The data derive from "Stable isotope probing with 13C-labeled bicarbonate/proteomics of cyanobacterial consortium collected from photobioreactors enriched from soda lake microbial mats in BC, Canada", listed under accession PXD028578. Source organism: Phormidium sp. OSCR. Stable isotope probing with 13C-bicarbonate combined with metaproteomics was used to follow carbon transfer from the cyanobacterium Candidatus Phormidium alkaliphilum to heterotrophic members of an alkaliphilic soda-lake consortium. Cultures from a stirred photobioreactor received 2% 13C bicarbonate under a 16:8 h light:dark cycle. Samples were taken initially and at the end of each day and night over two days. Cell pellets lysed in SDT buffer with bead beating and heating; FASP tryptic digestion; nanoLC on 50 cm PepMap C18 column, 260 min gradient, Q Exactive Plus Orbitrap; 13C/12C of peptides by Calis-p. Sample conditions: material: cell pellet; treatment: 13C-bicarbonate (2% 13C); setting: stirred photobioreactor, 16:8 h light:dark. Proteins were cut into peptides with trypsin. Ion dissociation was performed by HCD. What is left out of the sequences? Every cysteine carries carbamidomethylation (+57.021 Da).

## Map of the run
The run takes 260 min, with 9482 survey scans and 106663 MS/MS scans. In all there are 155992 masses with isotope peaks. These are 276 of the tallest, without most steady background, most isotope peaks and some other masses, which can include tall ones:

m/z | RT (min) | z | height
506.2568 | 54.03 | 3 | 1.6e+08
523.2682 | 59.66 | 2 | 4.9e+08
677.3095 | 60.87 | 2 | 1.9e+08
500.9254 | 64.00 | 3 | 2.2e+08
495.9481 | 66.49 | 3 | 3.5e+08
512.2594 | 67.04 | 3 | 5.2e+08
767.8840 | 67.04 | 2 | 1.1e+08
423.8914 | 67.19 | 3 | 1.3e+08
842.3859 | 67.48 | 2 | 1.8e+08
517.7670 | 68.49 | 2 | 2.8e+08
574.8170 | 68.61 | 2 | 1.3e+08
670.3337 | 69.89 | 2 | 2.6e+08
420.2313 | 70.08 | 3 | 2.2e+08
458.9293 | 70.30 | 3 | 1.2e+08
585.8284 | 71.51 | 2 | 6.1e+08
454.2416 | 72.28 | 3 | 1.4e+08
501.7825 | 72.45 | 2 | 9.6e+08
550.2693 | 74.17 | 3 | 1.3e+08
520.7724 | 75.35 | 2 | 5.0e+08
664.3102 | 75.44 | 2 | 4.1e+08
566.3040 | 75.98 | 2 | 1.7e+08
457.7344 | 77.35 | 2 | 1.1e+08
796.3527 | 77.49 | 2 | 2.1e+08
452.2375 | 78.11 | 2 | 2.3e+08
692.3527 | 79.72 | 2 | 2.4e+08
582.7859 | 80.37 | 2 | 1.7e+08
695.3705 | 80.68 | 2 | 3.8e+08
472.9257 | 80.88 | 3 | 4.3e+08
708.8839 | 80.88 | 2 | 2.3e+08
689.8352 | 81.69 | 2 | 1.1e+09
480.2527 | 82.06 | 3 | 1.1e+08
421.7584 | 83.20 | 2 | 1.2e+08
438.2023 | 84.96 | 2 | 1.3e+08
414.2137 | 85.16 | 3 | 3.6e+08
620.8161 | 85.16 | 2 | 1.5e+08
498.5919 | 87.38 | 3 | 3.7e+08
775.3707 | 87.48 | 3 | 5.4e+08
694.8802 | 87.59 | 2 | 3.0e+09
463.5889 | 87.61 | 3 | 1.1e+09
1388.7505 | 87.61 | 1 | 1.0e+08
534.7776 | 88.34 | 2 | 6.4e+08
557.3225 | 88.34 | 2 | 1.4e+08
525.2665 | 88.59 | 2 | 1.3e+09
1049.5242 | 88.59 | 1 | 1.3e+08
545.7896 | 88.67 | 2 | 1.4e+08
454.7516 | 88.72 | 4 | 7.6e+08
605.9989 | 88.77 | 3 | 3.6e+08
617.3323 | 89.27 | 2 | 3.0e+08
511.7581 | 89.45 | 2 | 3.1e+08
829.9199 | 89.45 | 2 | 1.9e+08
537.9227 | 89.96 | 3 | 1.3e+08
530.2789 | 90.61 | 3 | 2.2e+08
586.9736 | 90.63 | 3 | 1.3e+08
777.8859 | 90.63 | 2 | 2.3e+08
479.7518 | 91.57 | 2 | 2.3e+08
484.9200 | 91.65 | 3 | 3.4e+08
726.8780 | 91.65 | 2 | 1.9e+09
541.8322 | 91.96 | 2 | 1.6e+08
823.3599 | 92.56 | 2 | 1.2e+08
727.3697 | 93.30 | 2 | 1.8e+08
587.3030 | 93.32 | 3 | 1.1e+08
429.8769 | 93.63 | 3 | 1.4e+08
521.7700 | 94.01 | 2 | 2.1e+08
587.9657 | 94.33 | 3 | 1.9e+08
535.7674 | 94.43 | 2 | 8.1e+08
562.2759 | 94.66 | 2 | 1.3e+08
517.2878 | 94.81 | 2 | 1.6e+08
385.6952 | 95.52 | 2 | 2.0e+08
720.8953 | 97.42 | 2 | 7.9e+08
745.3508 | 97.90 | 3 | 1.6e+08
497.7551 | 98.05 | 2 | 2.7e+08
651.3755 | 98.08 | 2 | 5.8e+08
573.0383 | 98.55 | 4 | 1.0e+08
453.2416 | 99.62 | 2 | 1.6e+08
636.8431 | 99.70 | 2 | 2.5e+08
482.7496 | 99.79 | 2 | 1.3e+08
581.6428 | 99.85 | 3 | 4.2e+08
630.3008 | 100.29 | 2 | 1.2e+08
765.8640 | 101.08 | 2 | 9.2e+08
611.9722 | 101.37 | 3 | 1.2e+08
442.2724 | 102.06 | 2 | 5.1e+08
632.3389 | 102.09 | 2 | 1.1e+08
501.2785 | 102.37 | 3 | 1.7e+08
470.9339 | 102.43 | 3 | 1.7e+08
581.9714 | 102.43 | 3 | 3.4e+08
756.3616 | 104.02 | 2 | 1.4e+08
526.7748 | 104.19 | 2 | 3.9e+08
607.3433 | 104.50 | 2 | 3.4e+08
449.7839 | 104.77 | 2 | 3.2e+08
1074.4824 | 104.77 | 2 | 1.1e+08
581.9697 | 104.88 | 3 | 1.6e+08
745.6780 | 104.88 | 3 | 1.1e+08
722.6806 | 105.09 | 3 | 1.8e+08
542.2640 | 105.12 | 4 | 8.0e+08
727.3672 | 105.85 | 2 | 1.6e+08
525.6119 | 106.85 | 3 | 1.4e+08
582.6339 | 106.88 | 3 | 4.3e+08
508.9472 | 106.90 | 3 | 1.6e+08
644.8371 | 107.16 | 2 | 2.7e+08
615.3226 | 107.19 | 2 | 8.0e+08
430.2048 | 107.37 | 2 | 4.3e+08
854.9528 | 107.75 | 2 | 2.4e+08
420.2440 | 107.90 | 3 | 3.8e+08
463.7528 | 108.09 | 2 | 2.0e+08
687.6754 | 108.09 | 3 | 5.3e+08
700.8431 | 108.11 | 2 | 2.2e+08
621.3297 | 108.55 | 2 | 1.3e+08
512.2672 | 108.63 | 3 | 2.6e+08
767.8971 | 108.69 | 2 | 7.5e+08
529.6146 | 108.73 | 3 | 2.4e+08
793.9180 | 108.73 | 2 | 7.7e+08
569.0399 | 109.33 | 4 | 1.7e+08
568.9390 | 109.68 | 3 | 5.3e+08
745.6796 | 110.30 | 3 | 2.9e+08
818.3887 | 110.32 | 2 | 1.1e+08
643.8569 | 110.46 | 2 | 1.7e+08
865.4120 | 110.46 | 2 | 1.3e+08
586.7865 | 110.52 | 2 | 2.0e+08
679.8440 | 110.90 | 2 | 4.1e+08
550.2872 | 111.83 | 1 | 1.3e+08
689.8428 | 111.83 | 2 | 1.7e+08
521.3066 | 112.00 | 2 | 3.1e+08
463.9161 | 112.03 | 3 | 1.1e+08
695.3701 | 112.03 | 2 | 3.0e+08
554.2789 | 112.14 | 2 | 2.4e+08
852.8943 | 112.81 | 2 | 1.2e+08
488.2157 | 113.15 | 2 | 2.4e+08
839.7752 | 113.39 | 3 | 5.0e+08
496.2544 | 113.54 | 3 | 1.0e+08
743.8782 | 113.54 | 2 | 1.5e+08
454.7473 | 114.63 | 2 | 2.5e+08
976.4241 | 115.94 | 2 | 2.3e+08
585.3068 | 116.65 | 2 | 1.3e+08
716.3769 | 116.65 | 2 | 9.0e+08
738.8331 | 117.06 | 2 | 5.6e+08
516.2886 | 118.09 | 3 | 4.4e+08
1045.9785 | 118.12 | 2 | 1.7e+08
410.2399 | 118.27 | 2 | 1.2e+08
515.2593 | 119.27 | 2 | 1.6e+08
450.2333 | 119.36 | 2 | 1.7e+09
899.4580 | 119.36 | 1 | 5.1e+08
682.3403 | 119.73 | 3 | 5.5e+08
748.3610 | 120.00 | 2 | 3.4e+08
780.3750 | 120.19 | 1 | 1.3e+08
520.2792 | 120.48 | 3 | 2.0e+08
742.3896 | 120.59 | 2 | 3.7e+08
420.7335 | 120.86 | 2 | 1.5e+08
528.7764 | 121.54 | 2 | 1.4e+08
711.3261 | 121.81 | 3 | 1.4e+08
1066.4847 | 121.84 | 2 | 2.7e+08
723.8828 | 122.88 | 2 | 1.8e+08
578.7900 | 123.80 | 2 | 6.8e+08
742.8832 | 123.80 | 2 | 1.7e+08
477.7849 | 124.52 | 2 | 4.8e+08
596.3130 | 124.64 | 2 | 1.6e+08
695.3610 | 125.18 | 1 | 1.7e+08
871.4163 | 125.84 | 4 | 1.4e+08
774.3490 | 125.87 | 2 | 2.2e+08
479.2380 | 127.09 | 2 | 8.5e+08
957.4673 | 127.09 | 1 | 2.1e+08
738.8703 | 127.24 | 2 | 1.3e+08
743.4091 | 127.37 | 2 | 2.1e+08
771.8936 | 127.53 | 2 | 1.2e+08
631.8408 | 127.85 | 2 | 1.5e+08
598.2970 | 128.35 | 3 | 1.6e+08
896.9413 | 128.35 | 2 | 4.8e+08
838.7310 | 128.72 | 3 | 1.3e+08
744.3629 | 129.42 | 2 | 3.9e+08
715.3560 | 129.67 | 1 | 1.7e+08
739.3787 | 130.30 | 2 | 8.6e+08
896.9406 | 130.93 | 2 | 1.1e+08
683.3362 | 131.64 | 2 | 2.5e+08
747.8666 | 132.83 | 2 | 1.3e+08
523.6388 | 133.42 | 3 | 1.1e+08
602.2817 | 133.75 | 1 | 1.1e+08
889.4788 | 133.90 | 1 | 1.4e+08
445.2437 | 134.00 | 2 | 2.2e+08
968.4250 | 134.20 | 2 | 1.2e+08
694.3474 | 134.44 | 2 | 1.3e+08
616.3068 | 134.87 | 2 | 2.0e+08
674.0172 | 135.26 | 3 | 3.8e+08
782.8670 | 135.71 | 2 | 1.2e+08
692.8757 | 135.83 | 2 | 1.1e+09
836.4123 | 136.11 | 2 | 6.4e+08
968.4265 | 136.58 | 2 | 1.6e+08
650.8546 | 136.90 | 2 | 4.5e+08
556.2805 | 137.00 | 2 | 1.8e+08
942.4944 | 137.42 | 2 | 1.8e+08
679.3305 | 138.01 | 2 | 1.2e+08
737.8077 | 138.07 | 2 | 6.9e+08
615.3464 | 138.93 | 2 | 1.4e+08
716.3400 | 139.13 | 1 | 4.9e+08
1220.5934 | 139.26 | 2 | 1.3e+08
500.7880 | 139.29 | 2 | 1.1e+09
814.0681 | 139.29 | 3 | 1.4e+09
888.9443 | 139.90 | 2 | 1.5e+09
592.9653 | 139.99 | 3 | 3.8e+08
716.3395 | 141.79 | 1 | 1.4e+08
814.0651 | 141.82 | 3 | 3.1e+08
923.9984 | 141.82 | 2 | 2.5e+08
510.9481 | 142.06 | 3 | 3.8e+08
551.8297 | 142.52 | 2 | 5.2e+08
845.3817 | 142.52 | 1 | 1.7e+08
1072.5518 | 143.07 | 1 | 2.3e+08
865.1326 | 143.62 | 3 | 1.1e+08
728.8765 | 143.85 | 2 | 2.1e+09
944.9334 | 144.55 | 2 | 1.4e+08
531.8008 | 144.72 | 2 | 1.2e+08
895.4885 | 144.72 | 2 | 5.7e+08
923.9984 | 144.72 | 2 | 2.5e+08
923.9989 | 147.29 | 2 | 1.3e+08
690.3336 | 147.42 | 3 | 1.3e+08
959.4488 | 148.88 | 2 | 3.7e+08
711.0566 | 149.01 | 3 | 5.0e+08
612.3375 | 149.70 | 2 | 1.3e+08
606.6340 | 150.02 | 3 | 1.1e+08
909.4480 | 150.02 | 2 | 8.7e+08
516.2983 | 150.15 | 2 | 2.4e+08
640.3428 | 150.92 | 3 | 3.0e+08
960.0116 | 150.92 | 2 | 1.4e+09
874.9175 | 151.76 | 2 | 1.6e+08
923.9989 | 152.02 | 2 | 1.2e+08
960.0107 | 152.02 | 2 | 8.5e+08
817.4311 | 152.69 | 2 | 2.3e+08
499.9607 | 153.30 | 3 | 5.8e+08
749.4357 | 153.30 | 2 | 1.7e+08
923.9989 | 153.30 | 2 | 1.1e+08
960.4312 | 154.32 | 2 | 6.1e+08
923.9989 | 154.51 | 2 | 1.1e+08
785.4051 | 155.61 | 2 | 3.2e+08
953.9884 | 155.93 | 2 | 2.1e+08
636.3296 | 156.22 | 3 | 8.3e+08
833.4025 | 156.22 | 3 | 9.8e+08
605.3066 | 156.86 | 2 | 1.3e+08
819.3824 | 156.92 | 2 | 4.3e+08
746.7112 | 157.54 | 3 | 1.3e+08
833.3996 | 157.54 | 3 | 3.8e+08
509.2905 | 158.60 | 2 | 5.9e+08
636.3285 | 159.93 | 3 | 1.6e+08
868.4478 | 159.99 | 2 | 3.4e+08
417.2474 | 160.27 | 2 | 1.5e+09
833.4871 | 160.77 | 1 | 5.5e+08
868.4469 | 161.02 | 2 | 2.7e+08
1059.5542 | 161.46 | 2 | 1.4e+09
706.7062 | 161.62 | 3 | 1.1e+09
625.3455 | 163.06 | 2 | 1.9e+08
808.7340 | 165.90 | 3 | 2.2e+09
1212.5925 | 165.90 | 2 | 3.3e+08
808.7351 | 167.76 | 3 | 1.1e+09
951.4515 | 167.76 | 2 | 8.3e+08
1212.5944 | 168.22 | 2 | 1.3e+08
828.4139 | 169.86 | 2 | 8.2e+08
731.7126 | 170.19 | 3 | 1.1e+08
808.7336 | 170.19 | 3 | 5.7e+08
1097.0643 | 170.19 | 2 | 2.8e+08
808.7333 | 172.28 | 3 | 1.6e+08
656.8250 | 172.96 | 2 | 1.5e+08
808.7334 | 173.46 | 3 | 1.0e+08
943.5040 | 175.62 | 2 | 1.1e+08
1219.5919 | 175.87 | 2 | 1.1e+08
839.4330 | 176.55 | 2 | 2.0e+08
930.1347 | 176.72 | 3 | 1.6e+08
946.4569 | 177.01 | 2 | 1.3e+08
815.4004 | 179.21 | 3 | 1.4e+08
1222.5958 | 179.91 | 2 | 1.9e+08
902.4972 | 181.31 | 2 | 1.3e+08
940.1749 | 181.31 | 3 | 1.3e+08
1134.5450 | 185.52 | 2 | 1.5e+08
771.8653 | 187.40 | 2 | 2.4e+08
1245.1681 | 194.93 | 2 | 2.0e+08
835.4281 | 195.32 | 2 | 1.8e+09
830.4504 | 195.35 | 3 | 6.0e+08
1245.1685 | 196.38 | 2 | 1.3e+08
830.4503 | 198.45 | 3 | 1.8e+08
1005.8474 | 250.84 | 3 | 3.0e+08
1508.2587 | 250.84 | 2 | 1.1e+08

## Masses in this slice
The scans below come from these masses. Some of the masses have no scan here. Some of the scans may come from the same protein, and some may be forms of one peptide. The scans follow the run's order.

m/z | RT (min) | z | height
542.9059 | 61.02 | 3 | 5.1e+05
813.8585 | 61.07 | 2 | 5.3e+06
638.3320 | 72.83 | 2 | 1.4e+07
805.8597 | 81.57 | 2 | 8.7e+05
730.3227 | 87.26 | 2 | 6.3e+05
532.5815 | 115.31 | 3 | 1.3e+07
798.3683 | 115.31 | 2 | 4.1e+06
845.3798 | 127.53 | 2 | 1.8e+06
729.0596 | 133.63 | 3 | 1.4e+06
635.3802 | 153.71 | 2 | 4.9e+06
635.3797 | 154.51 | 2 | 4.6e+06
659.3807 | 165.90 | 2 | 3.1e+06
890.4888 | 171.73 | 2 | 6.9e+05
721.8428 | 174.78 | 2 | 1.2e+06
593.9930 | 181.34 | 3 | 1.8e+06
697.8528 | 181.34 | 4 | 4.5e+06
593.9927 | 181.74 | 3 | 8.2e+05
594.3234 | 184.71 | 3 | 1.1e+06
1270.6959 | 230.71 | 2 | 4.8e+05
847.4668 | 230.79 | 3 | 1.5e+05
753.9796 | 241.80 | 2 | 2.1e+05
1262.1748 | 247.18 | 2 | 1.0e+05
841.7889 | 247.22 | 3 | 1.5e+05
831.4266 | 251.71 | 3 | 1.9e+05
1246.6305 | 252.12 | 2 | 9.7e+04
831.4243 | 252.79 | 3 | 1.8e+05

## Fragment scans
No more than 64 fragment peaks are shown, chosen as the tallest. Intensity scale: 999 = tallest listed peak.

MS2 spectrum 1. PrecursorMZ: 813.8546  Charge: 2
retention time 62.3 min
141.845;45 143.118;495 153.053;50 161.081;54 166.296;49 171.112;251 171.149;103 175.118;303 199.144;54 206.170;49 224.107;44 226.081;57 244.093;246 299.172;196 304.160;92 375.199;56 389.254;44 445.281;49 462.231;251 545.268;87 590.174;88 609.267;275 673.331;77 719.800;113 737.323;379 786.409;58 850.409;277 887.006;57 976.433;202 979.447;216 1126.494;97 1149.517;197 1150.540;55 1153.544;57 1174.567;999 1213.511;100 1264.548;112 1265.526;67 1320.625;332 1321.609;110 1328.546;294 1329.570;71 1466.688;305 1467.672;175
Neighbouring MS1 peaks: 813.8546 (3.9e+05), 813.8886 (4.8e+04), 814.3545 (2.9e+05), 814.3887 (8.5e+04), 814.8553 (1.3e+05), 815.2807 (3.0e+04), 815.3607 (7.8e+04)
Leading candidate: AVQDSM[Oxidation]ELQM[Oxidation]SAER (prob. 90%)
Matched peaks: 175.118 is y1, 304.160 is y2, 375.199 is y3, 462.231 is y4, 609.267 is y5, 737.323 is y6, 850.409 is y7, 979.447 is y8, 1126.494 is y9, 1213.511 is y10, 1328.546 is y11, 171.112 is b2, 299.172 is b3, 545.268 is y5-CH4SO, 673.331 is y6-CH4SO, 786.409 is y7-CH4SO, 1149.517 is y10-CH4SO, 1264.548 is y11-CH4SO, 719.800 is y12-H2O++, 143.118 is a2, 244.093 is int(QD)

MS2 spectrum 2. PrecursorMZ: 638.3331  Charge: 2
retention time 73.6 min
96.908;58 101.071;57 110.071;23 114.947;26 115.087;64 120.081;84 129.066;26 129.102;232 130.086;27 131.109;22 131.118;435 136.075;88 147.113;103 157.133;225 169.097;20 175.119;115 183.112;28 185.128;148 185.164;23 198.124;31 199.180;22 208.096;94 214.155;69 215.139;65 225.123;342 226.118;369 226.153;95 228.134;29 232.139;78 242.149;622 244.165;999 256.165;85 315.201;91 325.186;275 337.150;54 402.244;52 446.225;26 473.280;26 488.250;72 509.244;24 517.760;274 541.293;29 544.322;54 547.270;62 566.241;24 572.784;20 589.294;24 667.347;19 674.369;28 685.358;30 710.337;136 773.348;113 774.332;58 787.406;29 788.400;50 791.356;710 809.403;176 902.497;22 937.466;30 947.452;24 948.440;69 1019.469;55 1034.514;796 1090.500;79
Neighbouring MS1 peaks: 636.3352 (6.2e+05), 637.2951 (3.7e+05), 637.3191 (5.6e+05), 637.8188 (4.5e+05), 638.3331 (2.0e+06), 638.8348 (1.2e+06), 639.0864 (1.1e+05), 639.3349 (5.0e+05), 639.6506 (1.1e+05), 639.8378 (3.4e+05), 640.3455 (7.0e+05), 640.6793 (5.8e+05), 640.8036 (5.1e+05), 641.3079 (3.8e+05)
Leading candidate: IQPQVYTSDPK (prob. 99%)
Matched peaks: 147.113 is y1, 244.165 is y2, 446.225 is y4, 547.270 is y5, 710.337 is y6, 809.403 is y7, 937.466 is y8, 1034.514 is y9, 517.760 is y9++, 242.149 is b2, 129.102 is y1-H2O, 130.086 is y1-NH3, 226.153 is y2-H2O, 509.244 is y9-NH3++, 572.784 is y10-H2O++, 225.123 is b2-NH3, 214.155 is a2, 198.124 is int(QP-CO), 226.118 is int(QP), 228.134 is int(QV), 325.186 is int(PQV), 488.250 is int(PQVY), 589.294 is int(PQVYT), 101.071 is immonium Q, 136.075 is immonium Y

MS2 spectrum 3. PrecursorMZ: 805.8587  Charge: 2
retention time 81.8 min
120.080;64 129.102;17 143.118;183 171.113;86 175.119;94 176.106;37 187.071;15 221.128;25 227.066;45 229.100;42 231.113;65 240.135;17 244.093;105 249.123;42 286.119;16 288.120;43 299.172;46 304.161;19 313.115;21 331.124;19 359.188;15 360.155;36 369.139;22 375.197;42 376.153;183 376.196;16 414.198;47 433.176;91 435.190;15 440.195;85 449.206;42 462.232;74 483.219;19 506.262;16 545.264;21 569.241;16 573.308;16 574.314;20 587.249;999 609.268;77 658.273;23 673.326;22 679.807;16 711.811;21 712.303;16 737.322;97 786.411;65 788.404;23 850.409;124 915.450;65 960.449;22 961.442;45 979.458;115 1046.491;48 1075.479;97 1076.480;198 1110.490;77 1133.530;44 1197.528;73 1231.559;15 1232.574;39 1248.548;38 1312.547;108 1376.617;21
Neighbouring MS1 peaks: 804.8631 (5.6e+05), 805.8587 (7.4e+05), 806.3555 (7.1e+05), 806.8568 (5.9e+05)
Against scan 1, the neutral mass is about 15.99 Da lighter. The peaks in common include scan 1's y1, y2, y3, y4, y5, y6, y7 and y8. Moved by the same mass: that scan's y9 to 1110.490, y10 to 1197.528, y11 to 1312.547.
Leading candidate: AVQDSMELQM[Oxidation]SAER (prob. 99%)
Matched peaks: 175.119 is y1, 304.161 is y2, 375.197 is y3, 462.232 is y4, 609.268 is y5, 737.322 is y6, 850.409 is y7, 979.458 is y8, 1110.490 is y9, 1197.528 is y10, 1312.547 is y11, 171.113 is b2, 299.172 is b3, 414.198 is b4, 545.264 is y5-CH4SO, 673.326 is y6-CH4SO, 786.411 is y7-CH4SO, 915.450 is y8-CH4SO, 961.442 is y8-H2O, 1046.491 is y9-CH4SO, 1133.530 is y10-CH4SO, 1248.548 is y11-CH4SO, 1376.617 is y12-CH4SO, 711.811 is y12-H2O++, 712.303 is y12-NH3++, 483.219 is b5-H2O, 143.118 is a2, 288.120 is int(SAE), 313.115 is int(QDS-H2O), 331.124 is int(QDS)

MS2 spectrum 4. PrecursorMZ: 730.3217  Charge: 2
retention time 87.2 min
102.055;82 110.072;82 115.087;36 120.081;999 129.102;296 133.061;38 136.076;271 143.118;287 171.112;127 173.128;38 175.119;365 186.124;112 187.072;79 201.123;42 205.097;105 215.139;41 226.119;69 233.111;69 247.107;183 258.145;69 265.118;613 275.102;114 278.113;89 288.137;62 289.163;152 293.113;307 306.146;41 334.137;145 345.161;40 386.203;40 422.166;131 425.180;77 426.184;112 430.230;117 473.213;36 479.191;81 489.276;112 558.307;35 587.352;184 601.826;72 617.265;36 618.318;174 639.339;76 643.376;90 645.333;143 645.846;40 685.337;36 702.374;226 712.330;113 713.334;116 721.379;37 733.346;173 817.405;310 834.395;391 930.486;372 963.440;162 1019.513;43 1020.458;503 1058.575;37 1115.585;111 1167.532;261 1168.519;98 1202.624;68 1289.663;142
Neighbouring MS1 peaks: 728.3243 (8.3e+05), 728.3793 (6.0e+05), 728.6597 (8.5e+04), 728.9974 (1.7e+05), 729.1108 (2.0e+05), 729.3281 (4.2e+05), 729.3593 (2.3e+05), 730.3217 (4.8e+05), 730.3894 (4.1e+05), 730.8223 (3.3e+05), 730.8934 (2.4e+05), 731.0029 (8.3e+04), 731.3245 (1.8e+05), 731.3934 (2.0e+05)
Leading candidate: EYFGETDETVNR (prob. 99%)
Matched peaks: 175.119 is y1, 289.163 is y2, 489.276 is y4, 618.318 is y5, 733.346 is y6, 834.395 is y7, 963.440 is y8, 1020.458 is y9, 1167.532 is y10, 293.113 is b2, 473.213 is y8-H2O++, 275.102 is b2-H2O, 422.166 is b3-H2O, 479.191 is b4-H2O, 102.055 is a1, 265.118 is a2, 173.128 is int(TV-CO), 187.072 is int(GE), 201.123 is int(TV), 205.097 is int(FG), 334.137 is int(FGE), 120.081 is immonium F, 136.076 is immonium Y

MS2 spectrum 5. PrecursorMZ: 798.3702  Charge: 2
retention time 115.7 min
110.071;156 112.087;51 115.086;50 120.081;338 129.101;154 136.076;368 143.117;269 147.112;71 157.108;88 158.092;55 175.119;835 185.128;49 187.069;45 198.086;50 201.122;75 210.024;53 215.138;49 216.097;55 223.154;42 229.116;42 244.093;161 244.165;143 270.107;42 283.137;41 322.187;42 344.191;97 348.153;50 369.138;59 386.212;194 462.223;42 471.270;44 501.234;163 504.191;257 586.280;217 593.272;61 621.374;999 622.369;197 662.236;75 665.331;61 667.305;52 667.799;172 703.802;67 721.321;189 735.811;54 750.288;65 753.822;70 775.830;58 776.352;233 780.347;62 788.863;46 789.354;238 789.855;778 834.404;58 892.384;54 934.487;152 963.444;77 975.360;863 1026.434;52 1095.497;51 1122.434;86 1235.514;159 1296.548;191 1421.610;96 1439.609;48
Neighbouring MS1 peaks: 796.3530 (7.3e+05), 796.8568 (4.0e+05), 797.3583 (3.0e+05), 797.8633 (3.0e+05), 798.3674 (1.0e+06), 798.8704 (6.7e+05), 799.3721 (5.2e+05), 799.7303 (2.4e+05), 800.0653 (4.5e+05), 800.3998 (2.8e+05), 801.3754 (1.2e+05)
Leading candidate: AVQDSMELQMSAER with an M+1 precursor (prob. 90%)
Matched peaks: 175.119 is y1, 462.223 is y4, 593.272 is y5, 721.321 is y6, 834.404 is y7, 963.444 is y8, 1296.548 is y11, 501.234 is b5, 157.108 is y1-H2O, 158.092 is y1-NH3, 703.802 is y12-H2O++, 753.822 is y13-NH3++, 143.117 is a2, 788.863 is prec-H2O++, 789.354 is prec-NH3++, 112.087 is immonium R-NH3, 789.855 is prec-NH3++ iso1

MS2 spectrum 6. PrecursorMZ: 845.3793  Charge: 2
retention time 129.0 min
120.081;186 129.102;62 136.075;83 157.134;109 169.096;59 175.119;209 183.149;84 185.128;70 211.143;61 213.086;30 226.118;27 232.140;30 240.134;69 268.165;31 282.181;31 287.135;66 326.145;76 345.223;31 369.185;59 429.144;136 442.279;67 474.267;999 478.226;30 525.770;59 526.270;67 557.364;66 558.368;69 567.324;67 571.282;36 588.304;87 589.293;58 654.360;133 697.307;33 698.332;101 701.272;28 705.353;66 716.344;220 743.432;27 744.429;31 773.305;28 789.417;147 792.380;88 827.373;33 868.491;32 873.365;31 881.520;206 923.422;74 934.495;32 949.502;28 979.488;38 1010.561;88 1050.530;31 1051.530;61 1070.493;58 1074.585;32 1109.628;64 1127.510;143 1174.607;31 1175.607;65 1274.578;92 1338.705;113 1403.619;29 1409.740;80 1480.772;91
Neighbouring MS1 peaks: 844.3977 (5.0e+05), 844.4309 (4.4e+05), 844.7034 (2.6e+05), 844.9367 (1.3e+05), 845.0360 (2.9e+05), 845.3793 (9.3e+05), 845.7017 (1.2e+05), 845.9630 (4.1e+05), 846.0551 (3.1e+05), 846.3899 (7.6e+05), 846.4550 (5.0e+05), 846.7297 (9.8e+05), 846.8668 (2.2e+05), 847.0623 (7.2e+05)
Leading candidate: GTQEFGFMSAGVSSER (prob. 99%)
Matched peaks: 175.119 is y1, 478.226 is y4, 705.353 is y7, 792.380 is y8, 923.422 is y9, 1070.493 is y10, 1127.510 is y11, 1274.578 is y12, 1403.619 is y13, 287.135 is b3, 120.081 is immonium F

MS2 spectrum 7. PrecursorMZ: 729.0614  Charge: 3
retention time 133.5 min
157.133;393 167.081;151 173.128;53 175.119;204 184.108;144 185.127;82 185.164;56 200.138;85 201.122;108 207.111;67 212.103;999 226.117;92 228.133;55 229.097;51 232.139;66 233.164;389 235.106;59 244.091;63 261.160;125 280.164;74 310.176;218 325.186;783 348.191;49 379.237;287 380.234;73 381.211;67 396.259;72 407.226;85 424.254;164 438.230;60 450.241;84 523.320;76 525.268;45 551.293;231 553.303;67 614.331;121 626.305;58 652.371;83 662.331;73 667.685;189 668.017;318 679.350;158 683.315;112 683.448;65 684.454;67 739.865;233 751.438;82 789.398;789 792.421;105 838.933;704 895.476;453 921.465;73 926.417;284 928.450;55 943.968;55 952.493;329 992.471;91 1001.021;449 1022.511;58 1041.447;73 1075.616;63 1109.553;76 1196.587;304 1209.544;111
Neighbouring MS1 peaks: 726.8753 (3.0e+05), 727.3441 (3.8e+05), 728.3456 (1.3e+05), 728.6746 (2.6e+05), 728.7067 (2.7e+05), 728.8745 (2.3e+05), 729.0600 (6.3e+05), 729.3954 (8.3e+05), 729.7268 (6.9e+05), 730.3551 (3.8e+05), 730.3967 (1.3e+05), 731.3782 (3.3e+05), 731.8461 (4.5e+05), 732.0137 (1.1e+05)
Leading candidate: AIPNLVVIRPADGNETSGAYK (prob. 99%)
Matched peaks: 310.176 is y2, 381.211 is y3, 438.230 is y4, 525.268 is y5, 626.305 is y6, 926.417 is y9, 1041.447 is y10, 1209.544 is y12, 683.315 is y13++, 739.865 is y14++, 789.398 is y15++, 838.933 is y16++, 895.476 is y17++, 952.493 is y18++, 1001.021 is y19++, 667.685 is y19+++, 185.127 is b2, 157.133 is a2, 244.091 is int(ADG), 325.186 is int(IPN), 424.254 is int(PNLV), 523.320 is int(PNLVV), 668.017 is y19+++ iso1

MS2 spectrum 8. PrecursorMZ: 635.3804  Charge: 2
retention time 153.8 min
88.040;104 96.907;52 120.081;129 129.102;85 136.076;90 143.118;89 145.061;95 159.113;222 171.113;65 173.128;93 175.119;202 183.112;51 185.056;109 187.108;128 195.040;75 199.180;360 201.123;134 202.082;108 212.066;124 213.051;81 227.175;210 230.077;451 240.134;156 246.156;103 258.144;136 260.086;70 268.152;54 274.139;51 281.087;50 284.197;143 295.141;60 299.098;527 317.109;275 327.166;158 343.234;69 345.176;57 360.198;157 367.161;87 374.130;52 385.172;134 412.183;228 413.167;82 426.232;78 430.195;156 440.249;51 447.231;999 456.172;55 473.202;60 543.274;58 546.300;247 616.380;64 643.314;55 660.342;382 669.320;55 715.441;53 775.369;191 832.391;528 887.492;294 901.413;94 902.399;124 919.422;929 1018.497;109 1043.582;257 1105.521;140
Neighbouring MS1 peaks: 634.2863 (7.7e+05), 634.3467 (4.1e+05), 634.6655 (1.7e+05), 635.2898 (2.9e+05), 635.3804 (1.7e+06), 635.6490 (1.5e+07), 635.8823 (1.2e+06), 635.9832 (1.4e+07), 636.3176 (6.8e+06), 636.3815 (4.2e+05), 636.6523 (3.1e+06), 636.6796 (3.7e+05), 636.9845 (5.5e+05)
Leading candidate: ILGVGDVQVTLR (prob. 90%)
Matched peaks: 175.119 is y1, 616.380 is y5, 715.441 is y6, 887.492 is y8, 1043.582 is y10, 227.175 is b2, 284.197 is b3, 199.180 is a2, 88.040 is immonium D

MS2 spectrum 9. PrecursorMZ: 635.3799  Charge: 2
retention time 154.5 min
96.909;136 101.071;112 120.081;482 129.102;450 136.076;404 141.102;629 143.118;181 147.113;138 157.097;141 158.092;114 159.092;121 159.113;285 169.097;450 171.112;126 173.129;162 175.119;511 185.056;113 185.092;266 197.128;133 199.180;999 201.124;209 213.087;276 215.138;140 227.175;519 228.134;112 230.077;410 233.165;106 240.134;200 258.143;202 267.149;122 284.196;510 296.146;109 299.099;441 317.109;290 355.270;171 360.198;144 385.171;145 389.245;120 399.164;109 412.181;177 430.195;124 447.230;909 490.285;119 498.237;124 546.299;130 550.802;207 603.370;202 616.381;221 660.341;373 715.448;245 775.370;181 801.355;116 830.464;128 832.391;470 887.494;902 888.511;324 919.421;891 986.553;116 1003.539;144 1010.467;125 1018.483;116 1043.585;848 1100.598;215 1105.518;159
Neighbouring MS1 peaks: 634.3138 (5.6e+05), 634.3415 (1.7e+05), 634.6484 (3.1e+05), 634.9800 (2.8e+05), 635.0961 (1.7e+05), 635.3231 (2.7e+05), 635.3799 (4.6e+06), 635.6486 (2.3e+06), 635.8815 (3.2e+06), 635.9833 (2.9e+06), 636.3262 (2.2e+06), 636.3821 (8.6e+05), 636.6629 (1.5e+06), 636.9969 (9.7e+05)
The same precursor as scan 8. Shared peaks include that scan's b2, b3, y1, y5, y6, y8 and y10.
Leading candidate: ILGVGDVQVTLR (prob. 99%)
Matched peaks: 175.119 is y1, 389.245 is y3, 616.381 is y5, 715.448 is y6, 830.464 is y7, 887.494 is y8, 986.553 is y9, 1043.585 is y10, 227.175 is b2, 284.196 is b3, 158.092 is y1-NH3, 199.180 is a2, 101.071 is immonium Q

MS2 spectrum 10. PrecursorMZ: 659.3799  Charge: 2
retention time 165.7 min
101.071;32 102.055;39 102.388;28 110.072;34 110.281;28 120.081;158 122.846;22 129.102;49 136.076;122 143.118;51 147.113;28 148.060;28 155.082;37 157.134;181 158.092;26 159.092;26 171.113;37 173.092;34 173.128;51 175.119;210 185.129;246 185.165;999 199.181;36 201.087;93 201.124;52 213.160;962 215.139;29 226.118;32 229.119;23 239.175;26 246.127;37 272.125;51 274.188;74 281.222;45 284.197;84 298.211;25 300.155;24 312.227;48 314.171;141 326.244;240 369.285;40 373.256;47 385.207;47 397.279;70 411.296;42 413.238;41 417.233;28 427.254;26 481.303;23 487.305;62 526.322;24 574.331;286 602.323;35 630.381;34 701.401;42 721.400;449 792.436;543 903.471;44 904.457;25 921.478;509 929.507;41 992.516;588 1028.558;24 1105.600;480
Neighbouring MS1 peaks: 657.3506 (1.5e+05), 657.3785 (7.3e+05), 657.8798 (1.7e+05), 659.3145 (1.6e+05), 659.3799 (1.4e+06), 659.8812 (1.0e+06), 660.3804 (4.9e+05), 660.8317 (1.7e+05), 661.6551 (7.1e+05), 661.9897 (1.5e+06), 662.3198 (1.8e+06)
Leading candidate: LVLAEAFSNVVR (prob. 99%)
Matched peaks: 175.119 is y1, 274.188 is y2, 373.256 is y3, 574.331 is y5, 721.400 is y6, 792.436 is y7, 921.478 is y8, 992.516 is y9, 1105.600 is y10, 213.160 is b2, 326.244 is b3, 397.279 is b4, 526.322 is b5, 158.092 is y1-NH3, 903.471 is y8-H2O, 904.457 is y8-NH3, 185.165 is a2, 369.285 is a4, 157.134 is int(LA-CO), 173.092 is int(AE-CO), 185.129 is int(LA), 201.087 is int(AE), 272.125 is int(AEA), 284.197 is int(VLA), 314.171 is int(LAE), 385.207 is int(LAEA), 413.238 is int(VLAE), 102.055 is immonium E, 120.081 is immonium F

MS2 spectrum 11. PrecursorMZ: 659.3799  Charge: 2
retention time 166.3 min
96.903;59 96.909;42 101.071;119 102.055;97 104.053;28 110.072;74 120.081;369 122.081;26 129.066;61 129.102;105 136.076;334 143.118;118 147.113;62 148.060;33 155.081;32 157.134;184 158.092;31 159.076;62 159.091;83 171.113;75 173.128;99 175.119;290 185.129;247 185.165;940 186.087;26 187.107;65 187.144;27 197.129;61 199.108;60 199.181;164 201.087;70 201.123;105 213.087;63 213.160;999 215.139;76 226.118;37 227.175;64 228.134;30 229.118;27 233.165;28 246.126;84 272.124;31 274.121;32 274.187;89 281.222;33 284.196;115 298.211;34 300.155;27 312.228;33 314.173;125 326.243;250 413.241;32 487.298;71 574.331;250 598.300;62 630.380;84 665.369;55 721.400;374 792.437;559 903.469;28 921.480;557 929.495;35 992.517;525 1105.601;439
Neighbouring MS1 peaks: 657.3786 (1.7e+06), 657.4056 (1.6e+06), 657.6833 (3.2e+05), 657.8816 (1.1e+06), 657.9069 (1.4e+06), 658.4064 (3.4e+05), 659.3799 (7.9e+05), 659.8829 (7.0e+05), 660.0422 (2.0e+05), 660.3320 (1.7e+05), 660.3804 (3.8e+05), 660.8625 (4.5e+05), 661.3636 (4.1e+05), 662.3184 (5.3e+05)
Same precursor as scan 10. The peaks in common include that scan's y1, y2, y5, y6, y7, y8, y9 and y10.
Leading candidate: LVLAEAFSNVVR (prob. 99%)
Matched peaks: 175.119 is y1, 274.187 is y2, 487.298 is y4, 574.331 is y5, 721.400 is y6, 792.437 is y7, 921.480 is y8, 992.517 is y9, 1105.601 is y10, 213.160 is b2, 326.243 is b3, 158.092 is y1-NH3, 903.469 is y8-H2O, 185.165 is a2, 157.134 is int(LA-CO), 185.129 is int(LA), 201.087 is int(AE), 272.124 is int(AEA), 284.196 is int(VLA), 314.173 is int(LAE), 413.241 is int(VLAE), 102.055 is immonium E, 120.081 is immonium F

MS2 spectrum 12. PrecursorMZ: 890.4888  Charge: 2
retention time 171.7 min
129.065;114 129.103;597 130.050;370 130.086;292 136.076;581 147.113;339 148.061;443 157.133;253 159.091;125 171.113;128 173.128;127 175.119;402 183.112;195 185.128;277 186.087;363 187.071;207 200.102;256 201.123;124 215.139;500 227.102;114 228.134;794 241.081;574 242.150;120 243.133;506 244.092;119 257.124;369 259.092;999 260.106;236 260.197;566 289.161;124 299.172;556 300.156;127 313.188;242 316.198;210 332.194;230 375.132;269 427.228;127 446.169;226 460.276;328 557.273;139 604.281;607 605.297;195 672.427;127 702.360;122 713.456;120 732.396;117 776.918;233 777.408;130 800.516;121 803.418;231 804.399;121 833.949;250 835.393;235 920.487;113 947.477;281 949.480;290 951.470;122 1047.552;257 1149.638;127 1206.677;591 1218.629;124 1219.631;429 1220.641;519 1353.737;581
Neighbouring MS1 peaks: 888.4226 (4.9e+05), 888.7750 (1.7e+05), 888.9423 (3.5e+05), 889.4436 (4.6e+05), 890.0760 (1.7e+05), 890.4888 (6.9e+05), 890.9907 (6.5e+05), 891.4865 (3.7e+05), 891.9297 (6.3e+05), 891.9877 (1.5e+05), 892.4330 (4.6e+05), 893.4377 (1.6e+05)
Leading candidate: INAQFGSFDKLVAELK (prob. 99%)
Matched peaks: 147.113 is y1, 260.197 is y2, 460.276 is y4, 672.427 is y6, 800.516 is y7, 1149.638 is y10, 1206.677 is y11, 1353.737 is y12, 776.918 is y14++, 833.949 is y15++, 228.134 is b2, 299.172 is b3, 427.228 is b4, 129.103 is y1-H2O, 130.086 is y1-NH3, 732.396 is y13-H2O++, 557.273 is b5-NH3, 300.156 is int(VAE)

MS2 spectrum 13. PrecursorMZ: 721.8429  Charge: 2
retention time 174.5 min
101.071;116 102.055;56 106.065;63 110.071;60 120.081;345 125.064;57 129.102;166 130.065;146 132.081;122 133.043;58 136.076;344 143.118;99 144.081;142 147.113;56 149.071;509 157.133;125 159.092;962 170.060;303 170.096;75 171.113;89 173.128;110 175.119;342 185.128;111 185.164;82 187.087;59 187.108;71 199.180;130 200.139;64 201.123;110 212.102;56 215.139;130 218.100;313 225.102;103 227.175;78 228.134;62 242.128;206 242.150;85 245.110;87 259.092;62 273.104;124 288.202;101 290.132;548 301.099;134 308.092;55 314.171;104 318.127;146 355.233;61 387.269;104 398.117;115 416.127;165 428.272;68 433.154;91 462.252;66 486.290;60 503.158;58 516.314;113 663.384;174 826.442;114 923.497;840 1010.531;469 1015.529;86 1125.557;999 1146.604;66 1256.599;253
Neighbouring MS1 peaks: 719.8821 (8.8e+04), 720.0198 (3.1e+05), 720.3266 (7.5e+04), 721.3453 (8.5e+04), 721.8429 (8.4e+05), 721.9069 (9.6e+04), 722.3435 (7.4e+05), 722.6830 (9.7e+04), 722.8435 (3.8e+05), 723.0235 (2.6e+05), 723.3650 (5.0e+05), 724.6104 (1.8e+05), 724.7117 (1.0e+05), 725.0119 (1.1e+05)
Leading candidate: WMDSPYFEVIR (prob. 99%)
Matched peaks: 175.119 is y1, 288.202 is y2, 387.269 is y3, 516.314 is y4, 663.384 is y5, 826.442 is y6, 923.497 is y7, 462.252 is y7++, 1010.531 is y8, 1125.557 is y9, 1256.599 is y10, 318.127 is b2, 433.154 is b3, 290.132 is a2, 102.055 is immonium E, 120.081 is immonium F, 136.076 is immonium Y, 159.092 is immonium W

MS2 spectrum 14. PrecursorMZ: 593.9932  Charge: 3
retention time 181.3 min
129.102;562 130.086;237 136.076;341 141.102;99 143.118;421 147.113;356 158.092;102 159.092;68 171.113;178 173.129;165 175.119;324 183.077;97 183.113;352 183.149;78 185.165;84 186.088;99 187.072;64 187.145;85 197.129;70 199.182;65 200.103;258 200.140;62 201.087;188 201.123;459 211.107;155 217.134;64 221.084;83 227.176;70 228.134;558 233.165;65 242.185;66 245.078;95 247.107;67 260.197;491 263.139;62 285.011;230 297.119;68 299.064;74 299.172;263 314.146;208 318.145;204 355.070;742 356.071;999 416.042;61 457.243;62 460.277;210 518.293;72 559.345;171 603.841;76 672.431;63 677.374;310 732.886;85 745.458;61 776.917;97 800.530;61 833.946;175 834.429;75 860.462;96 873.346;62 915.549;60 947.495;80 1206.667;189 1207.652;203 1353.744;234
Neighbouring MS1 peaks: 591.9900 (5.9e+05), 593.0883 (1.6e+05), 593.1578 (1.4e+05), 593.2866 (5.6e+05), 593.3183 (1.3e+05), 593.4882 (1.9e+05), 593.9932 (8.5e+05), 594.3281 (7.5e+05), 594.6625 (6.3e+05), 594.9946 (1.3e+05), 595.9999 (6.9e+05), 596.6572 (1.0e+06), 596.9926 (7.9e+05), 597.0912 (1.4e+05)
Same neutral mass as scan 12, at another charge, but 10 min later. Recurring here: scan 12's y2, y4, y6, y7, y11, y12, y14++ and y15++.
Leading candidate: INAQFGSFDKLVAELK (prob. 99%)
Matched peaks: 147.113 is y1, 260.197 is y2, 460.277 is y4, 559.345 is y5, 672.431 is y6, 800.530 is y7, 915.549 is y8, 1206.667 is y11, 603.841 is y11++, 1353.744 is y12, 677.374 is y12++, 776.917 is y14++, 833.946 is y15++, 228.134 is b2, 299.172 is b3, 129.102 is y1-H2O, 130.086 is y1-NH3, 242.185 is y2-H2O, 732.886 is y13-NH3++, 211.107 is b2-NH3, 200.140 is a2, 314.146 is int(NAQ)

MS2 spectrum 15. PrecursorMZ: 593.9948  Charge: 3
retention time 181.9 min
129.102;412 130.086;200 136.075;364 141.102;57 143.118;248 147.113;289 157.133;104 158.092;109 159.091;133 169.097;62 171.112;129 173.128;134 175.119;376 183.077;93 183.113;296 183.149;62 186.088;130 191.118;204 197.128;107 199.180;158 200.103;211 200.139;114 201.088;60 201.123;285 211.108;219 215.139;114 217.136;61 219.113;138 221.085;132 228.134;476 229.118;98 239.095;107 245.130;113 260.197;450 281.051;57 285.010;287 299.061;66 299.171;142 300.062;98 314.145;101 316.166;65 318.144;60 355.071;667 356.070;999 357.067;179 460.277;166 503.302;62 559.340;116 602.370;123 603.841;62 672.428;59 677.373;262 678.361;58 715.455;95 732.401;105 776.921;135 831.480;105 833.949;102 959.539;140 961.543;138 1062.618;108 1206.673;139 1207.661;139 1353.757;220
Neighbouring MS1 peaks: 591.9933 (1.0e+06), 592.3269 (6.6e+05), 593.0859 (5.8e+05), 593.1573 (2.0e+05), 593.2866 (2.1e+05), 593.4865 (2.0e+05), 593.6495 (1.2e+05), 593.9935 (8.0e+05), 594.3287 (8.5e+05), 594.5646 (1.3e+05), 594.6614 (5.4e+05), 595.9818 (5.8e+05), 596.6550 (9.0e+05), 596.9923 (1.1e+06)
The same neutral mass as scan 12, at another charge, but 10 min later. Recurring here: scan 12's b3, y1, y2, y4, y6, y11, y14++ and y15++.
Leading candidate: INAQFGSFDKLVAELK (prob. 99%)
Matched peaks: 147.113 is y1, 260.197 is y2, 460.277 is y4, 559.340 is y5, 672.428 is y6, 1062.618 is y9, 1206.673 is y11, 603.841 is y11++, 677.373 is y12++, 776.921 is y14++, 833.949 is y15++, 228.134 is b2, 299.171 is b3, 129.102 is y1-H2O, 130.086 is y1-NH3, 732.401 is y13-H2O++, 211.108 is b2-NH3, 200.139 is a2, 314.145 is int(NAQ)

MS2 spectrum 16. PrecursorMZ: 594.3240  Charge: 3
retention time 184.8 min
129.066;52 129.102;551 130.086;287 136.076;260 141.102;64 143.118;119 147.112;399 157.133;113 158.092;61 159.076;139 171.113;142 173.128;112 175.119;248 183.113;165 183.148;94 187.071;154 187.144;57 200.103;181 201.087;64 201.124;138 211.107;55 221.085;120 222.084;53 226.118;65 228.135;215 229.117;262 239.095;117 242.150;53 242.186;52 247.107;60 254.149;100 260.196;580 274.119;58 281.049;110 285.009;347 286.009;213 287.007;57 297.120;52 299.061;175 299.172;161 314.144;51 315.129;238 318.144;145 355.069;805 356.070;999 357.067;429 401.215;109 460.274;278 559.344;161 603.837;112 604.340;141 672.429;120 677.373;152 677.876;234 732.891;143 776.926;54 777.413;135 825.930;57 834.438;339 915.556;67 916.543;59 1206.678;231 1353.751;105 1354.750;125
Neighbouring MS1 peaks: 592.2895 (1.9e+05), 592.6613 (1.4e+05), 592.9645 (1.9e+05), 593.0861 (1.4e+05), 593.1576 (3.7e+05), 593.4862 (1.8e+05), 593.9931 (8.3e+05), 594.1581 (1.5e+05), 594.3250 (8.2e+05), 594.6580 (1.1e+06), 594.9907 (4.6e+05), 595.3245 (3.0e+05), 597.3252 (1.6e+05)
Against scan 12, this peptide measures about 0.99 Da heavier. The peaks in common include that scan's b2, b3, y1, y2, y4, y6, y11 and y12. Moved by the same mass, divided by the ion's charge: scan 12's y14++ to 777.413, y15++ to 834.438.
Leading candidate: INAQ[Deamidated]FGSFDKLVAELK (prob. 60%); alternatively INAQFGSFDKLVAELK with an M+1 precursor (prob. 25%)
Matched peaks for the leading candidate: 147.112 is y1, 260.196 is y2, 460.274 is y4, 559.344 is y5, 672.429 is y6, 915.556 is y8, 1206.678 is y11, 603.837 is y11++, 1353.751 is y12, 677.373 is y12++, 777.413 is y14++, 834.438 is y15++, 228.135 is b2, 299.172 is b3, 129.102 is y1-H2O, 130.086 is y1-NH3, 242.186 is y2-H2O, 732.891 is y13-H2O++, 825.930 is y15-NH3++, 211.107 is b2-NH3, 315.129 is int(NAQ[Deamidated]), 604.340 is y11++ iso1, 677.876 is y12++ iso1, 1354.750 is y12 iso1

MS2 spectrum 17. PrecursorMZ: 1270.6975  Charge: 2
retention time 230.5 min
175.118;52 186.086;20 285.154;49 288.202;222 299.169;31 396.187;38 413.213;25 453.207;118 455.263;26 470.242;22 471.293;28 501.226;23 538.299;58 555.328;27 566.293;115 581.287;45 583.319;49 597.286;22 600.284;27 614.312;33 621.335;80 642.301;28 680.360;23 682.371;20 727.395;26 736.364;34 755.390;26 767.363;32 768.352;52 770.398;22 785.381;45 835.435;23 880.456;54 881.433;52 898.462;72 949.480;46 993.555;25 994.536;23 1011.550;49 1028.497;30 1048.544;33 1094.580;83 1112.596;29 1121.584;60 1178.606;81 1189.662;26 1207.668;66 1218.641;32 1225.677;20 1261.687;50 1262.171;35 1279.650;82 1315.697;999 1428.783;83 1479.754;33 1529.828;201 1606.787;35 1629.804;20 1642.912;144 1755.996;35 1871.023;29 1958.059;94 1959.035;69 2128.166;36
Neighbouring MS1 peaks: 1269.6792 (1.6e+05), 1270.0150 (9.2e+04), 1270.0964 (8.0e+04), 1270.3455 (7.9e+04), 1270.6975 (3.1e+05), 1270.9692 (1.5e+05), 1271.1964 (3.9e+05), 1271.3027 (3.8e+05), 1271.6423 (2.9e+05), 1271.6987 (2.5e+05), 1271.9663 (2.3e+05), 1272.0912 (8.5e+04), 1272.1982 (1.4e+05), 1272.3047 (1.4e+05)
Leading candidate: QGVQGISDIITIPGLVNVDFADIR (prob. 90%)
Matched peaks: 175.118 is y1, 288.202 is y2, 621.335 is y5, 736.364 is y6, 835.435 is y7, 949.480 is y8, 1048.544 is y9, 1218.641 is y11, 1315.697 is y12, 1428.783 is y13, 1529.828 is y14, 1642.912 is y15, 1755.996 is y16, 1871.023 is y17, 1958.059 is y18, 2128.166 is y20, 186.086 is b2, 285.154 is b3, 413.213 is b4, 470.242 is b5, 583.319 is b6, 785.381 is b8, 898.462 is b9, 1011.550 is b10, 1112.596 is b11, 1225.677 is b12, 396.187 is b4-NH3, 453.207 is b5-NH3, 566.293 is b6-NH3, 767.363 is b8-H2O, 768.352 is b8-NH3, 880.456 is b9-H2O, 881.433 is b9-NH3, 1094.580 is b11-H2O, 1207.668 is b12-H2O, 555.328 is a6, 1261.687 is prec-H2O++, 1262.171 is prec-NH3++, 299.169 is int(QGI)

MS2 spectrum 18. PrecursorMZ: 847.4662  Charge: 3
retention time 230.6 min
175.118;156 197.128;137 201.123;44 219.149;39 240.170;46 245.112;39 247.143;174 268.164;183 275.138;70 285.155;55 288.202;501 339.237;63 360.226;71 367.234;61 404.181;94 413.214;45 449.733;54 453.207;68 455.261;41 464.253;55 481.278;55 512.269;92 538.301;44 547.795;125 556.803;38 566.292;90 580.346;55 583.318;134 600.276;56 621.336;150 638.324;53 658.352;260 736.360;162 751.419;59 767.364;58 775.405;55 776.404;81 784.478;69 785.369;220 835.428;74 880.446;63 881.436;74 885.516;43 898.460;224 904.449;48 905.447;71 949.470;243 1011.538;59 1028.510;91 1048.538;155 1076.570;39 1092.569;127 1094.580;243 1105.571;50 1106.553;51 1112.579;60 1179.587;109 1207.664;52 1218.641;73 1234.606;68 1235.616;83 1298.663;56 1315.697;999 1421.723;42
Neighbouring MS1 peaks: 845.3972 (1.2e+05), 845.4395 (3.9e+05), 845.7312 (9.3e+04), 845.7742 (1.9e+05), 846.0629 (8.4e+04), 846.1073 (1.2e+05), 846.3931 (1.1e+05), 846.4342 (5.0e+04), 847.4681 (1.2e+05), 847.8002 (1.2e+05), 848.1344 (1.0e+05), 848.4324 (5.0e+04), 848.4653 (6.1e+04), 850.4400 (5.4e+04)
Same neutral mass as scan 17, in a different charge state and at about the same time. Recurring here: scan 17's y2, y5, y6, y7, y8, y9, y11 and y12.
Leading candidate: QGVQGISDIITIPGLVNVDFADIR (prob. 99%)
Matched peaks: 175.118 is y1, 288.202 is y2, 621.336 is y5, 736.360 is y6, 835.428 is y7, 949.470 is y8, 1048.538 is y9, 1218.641 is y11, 1315.697 is y12, 658.352 is y12++, 285.155 is b3, 413.214 is b4, 583.318 is b6, 785.369 is b8, 898.460 is b9, 1011.538 is b10, 1298.663 is y12-NH3, 453.207 is b5-NH3, 566.292 is b6-NH3, 767.364 is b8-H2O, 880.446 is b9-H2O, 881.436 is b9-NH3, 1094.580 is b11-H2O, 1207.664 is b12-H2O, 201.123 is int(IS), 268.164 is int(IPG), 367.234 is int(PGLV), 481.278 is int(PGLVN), 580.346 is int(PGLVNV)

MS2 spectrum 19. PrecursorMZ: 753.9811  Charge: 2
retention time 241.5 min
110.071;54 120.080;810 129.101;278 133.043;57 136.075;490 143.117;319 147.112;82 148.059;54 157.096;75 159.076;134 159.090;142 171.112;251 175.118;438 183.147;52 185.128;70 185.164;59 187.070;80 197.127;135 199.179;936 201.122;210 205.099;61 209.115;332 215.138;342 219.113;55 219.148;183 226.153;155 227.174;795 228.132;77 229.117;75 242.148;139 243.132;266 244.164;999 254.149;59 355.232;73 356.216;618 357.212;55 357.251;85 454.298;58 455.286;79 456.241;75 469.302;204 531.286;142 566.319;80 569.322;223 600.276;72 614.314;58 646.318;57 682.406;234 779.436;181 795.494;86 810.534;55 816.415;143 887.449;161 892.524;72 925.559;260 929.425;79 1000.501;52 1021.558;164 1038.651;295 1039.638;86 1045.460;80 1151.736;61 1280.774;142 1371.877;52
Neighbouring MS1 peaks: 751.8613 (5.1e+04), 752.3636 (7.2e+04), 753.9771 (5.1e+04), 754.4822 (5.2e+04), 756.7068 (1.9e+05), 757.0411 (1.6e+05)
Leading candidate: LLEILDLVQLIPK (prob. 99%)
Matched peaks: 147.112 is y1, 244.164 is y2, 357.251 is y3, 810.534 is y7, 925.559 is y8, 1038.651 is y9, 1151.736 is y10, 1280.774 is y11, 227.174 is b2, 356.216 is b3, 469.302 is b4, 129.101 is y1-H2O, 226.153 is y2-H2O, 199.179 is a2, 355.232 is int(QLI), 454.298 is int(LVQL), 455.286 is int(ILDL), 456.241 is int(DLVQ)

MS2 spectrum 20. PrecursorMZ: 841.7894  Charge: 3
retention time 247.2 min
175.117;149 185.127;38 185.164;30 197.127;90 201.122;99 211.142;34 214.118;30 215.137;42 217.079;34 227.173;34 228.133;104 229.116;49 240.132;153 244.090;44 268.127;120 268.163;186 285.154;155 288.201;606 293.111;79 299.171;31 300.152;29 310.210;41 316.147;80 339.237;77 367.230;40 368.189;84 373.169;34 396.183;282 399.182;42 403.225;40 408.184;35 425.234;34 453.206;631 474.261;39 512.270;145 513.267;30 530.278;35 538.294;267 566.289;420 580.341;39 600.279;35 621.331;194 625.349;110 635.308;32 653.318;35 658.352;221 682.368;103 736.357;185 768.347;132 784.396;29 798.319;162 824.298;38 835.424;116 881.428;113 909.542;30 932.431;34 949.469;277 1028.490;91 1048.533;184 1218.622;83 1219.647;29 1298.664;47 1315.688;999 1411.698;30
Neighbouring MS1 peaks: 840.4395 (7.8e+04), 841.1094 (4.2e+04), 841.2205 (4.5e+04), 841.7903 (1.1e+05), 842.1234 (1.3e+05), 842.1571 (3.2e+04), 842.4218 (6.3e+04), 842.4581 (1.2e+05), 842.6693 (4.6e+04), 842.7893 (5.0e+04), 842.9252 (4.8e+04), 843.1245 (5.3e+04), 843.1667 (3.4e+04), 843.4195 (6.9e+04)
Compared with scan 18, the neutral mass is about 17.03 Da lighter. Recurring here: scan 18's y2, y5, y6, y7, y8, y9, y12 and y12++. Shifted by that mass: that scan's b3 to 268.127, b4 to 396.183, b6 to 566.289, b8 to 768.347, b9 to 881.428.
Leading candidate: [Gln->pyro-Glu]-QGVQGISDIITIPGLVNVDFADIR (prob. 99%)
Matched peaks: 175.117 is y1, 288.201 is y2, 403.225 is y3, 474.261 is y4, 621.331 is y5, 736.357 is y6, 835.424 is y7, 949.469 is y8, 1048.533 is y9, 1315.688 is y12, 658.352 is y12++, 268.127 is b3, 396.183 is b4, 453.206 is b5, 566.289 is b6, 653.318 is b7, 768.347 is b8, 881.428 is b9, 932.431 is y8-NH3, 1298.664 is y12-NH3, 635.308 is b7-H2O, 240.132 is a3, 368.189 is a4, 538.294 is a6, 197.127 is int(IT-H2O), 201.122 is int(IS), 211.142 is int(IP), 214.118 is int(VN), 215.137 is int(IT), 227.173 is int(II), 228.133 is int(VQ), 229.116 is int(DI), 268.163 is int(IPG), 285.154 is int(GVQ), 299.171 is int(QGI), 300.152 is int(ADI), 316.147 is int(ISD), 367.230 is int(PGLV), 373.169 is int(GISD), 580.341 is int(PGLVNV)

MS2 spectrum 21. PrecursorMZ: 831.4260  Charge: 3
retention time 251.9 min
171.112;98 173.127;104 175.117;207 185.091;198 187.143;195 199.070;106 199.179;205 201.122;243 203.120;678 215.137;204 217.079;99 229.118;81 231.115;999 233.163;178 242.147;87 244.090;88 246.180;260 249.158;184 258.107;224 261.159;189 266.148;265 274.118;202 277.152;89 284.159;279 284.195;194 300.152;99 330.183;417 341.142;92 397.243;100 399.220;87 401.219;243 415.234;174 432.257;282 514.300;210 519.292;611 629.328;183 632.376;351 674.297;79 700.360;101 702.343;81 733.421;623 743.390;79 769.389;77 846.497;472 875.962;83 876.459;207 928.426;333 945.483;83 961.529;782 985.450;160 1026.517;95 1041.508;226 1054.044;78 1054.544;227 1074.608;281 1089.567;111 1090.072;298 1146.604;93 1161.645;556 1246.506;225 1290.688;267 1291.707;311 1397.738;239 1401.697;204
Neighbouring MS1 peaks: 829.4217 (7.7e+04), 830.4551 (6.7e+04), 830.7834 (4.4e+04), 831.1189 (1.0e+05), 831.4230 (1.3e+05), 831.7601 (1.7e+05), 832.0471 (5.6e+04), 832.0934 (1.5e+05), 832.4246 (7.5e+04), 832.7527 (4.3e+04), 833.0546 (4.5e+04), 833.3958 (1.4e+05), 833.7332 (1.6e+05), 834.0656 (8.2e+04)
Leading candidate: VMVALDASESAQESLDLTLSWVK (prob. 99%)
Matched peaks: 246.180 is y2, 432.257 is y3, 519.292 is y4, 632.376 is y5, 733.421 is y6, 846.497 is y7, 961.529 is y8, 1074.608 is y9, 1161.645 is y10, 1290.688 is y11, 231.115 is b2, 330.183 is b3, 401.219 is b4, 514.300 is b5, 629.328 is b6, 700.360 is b7, 415.234 is y3-NH3, 769.389 is b8-H2O, 985.450 is b10-H2O, 203.120 is a2, 171.112 is int(VA), 173.127 is int(SL-CO), 187.143 is int(LT-CO), 199.070 is int(SE-H2O), 201.122 is int(SL), 215.137 is int(LT), 217.079 is int(SE), 229.118 is int(LD), 258.107 is int(QE), 274.118 is int(SW), 284.195 is int(VAL), 300.152 is int(ALD), 399.220 is int(VALD)

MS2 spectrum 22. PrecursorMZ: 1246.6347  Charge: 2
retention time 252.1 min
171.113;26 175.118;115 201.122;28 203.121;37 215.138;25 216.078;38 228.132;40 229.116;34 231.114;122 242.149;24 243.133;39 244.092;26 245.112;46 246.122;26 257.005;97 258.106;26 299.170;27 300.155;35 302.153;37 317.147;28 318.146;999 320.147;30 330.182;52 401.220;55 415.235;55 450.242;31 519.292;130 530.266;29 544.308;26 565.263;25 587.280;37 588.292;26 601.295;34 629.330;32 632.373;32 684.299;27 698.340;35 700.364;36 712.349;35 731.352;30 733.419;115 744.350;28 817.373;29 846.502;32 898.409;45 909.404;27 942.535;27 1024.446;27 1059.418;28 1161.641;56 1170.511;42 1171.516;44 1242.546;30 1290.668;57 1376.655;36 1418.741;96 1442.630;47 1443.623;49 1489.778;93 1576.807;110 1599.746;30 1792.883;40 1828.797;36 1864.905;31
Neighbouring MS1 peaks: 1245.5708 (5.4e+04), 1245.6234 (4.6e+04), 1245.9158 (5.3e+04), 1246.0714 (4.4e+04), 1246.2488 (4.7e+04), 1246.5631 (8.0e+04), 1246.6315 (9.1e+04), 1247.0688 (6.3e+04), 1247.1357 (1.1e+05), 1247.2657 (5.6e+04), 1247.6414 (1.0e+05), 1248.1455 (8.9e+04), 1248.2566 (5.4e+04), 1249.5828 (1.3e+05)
The same neutral mass as scan 21, at another charge and at about the same time. Shared peaks include that scan's b4, b6, b7, y4, y5, y6, y7 and y10.
Leading candidate: VMVALDASESAQESLDLTLSWVK (prob. 99%)
Matched peaks: 519.292 is y4, 632.373 is y5, 733.419 is y6, 846.502 is y7, 1161.641 is y10, 1418.741 is y12, 1489.778 is y13, 1576.807 is y14, 1792.883 is y16, 231.114 is b2, 330.182 is b3, 401.220 is b4, 629.330 is b6, 700.364 is b7, 415.235 is y3-NH3, 203.121 is a2, 300.155 is int(ALD), 302.153 is int(MVA)

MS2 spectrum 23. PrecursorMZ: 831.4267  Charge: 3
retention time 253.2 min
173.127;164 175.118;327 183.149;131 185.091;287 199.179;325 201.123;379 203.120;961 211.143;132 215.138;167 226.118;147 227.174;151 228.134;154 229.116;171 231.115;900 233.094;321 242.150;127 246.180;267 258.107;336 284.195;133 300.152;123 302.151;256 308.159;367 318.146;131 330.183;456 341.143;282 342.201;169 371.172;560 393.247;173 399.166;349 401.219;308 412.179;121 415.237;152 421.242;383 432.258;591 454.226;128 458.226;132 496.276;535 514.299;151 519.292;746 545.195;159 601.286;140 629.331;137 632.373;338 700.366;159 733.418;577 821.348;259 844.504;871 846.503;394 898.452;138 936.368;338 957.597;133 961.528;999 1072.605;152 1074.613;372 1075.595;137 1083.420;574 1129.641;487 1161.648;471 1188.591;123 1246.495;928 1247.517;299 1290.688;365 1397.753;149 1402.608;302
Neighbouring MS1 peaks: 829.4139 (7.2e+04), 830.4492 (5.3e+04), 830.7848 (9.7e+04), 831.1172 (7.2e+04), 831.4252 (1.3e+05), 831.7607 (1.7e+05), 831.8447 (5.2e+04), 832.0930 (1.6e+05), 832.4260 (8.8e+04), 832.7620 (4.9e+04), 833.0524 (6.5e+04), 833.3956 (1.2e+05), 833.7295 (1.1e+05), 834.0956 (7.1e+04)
Same precursor as scan 21. Shared peaks include that scan's y4, y5, y6, y7, y8, y9, y10 and y11.
Leading candidate: VMVALDASESAQESLDLTLSWVK (prob. 99%)
Matched peaks: 246.180 is y2, 432.258 is y3, 519.292 is y4, 632.373 is y5, 733.418 is y6, 846.503 is y7, 961.528 is y8, 1074.613 is y9, 1161.648 is y10, 1290.688 is y11, 231.115 is b2, 330.183 is b3, 401.219 is b4, 514.299 is b5, 629.331 is b6, 700.366 is b7, 203.120 is a2, 173.127 is int(SL-CO), 201.123 is int(SL), 215.138 is int(LT), 229.116 is int(LD), 258.107 is int(QE), 284.195 is int(VAL), 300.152 is int(ALD), 302.151 is int(MVA), 342.201 is int(LDL), 415.237 is int(MVAL)

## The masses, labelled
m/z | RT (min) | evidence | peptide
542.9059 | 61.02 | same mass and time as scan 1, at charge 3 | AVQDSM[Oxidation]ELQM[Oxidation]SAER
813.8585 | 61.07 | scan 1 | AVQDSM[Oxidation]ELQM[Oxidation]SAER
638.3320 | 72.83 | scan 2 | IQPQVYTSDPK
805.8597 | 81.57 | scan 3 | AVQDSMELQM[Oxidation]SAER
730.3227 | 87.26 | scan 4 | EYFGETDETVNR
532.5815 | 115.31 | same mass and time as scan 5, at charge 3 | AVQDSMELQMSAER with an M+1 precursor
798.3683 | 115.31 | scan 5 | AVQDSMELQMSAER with an M+1 precursor
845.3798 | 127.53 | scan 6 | GTQEFGFMSAGVSSER
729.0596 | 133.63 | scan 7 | AIPNLVVIRPADGNETSGAYK
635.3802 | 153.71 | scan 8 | ILGVGDVQVTLR
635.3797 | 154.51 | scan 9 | ILGVGDVQVTLR
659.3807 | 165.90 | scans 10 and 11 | LVLAEAFSNVVR
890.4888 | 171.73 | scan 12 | INAQFGSFDKLVAELK
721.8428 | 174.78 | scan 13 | WMDSPYFEVIR
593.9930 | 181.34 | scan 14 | INAQFGSFDKLVAELK
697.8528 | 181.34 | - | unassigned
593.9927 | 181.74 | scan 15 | INAQFGSFDKLVAELK
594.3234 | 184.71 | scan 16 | INAQ[Deamidated]FGSFDKLVAELK (modification uncertain)
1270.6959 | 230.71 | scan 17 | QGVQGISDIITIPGLVNVDFADIR
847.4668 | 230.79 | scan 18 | QGVQGISDIITIPGLVNVDFADIR
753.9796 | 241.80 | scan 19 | LLEILDLVQLIPK
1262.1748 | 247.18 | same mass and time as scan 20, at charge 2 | [Gln->pyro-Glu]-QGVQGISDIITIPGLVNVDFADIR
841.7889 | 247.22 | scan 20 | [Gln->pyro-Glu]-QGVQGISDIITIPGLVNVDFADIR
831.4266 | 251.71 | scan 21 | VMVALDASESAQESLDLTLSWVK
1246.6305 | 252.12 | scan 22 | VMVALDASESAQESLDLTLSWVK
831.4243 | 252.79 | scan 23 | VMVALDASESAQESLDLTLSWVK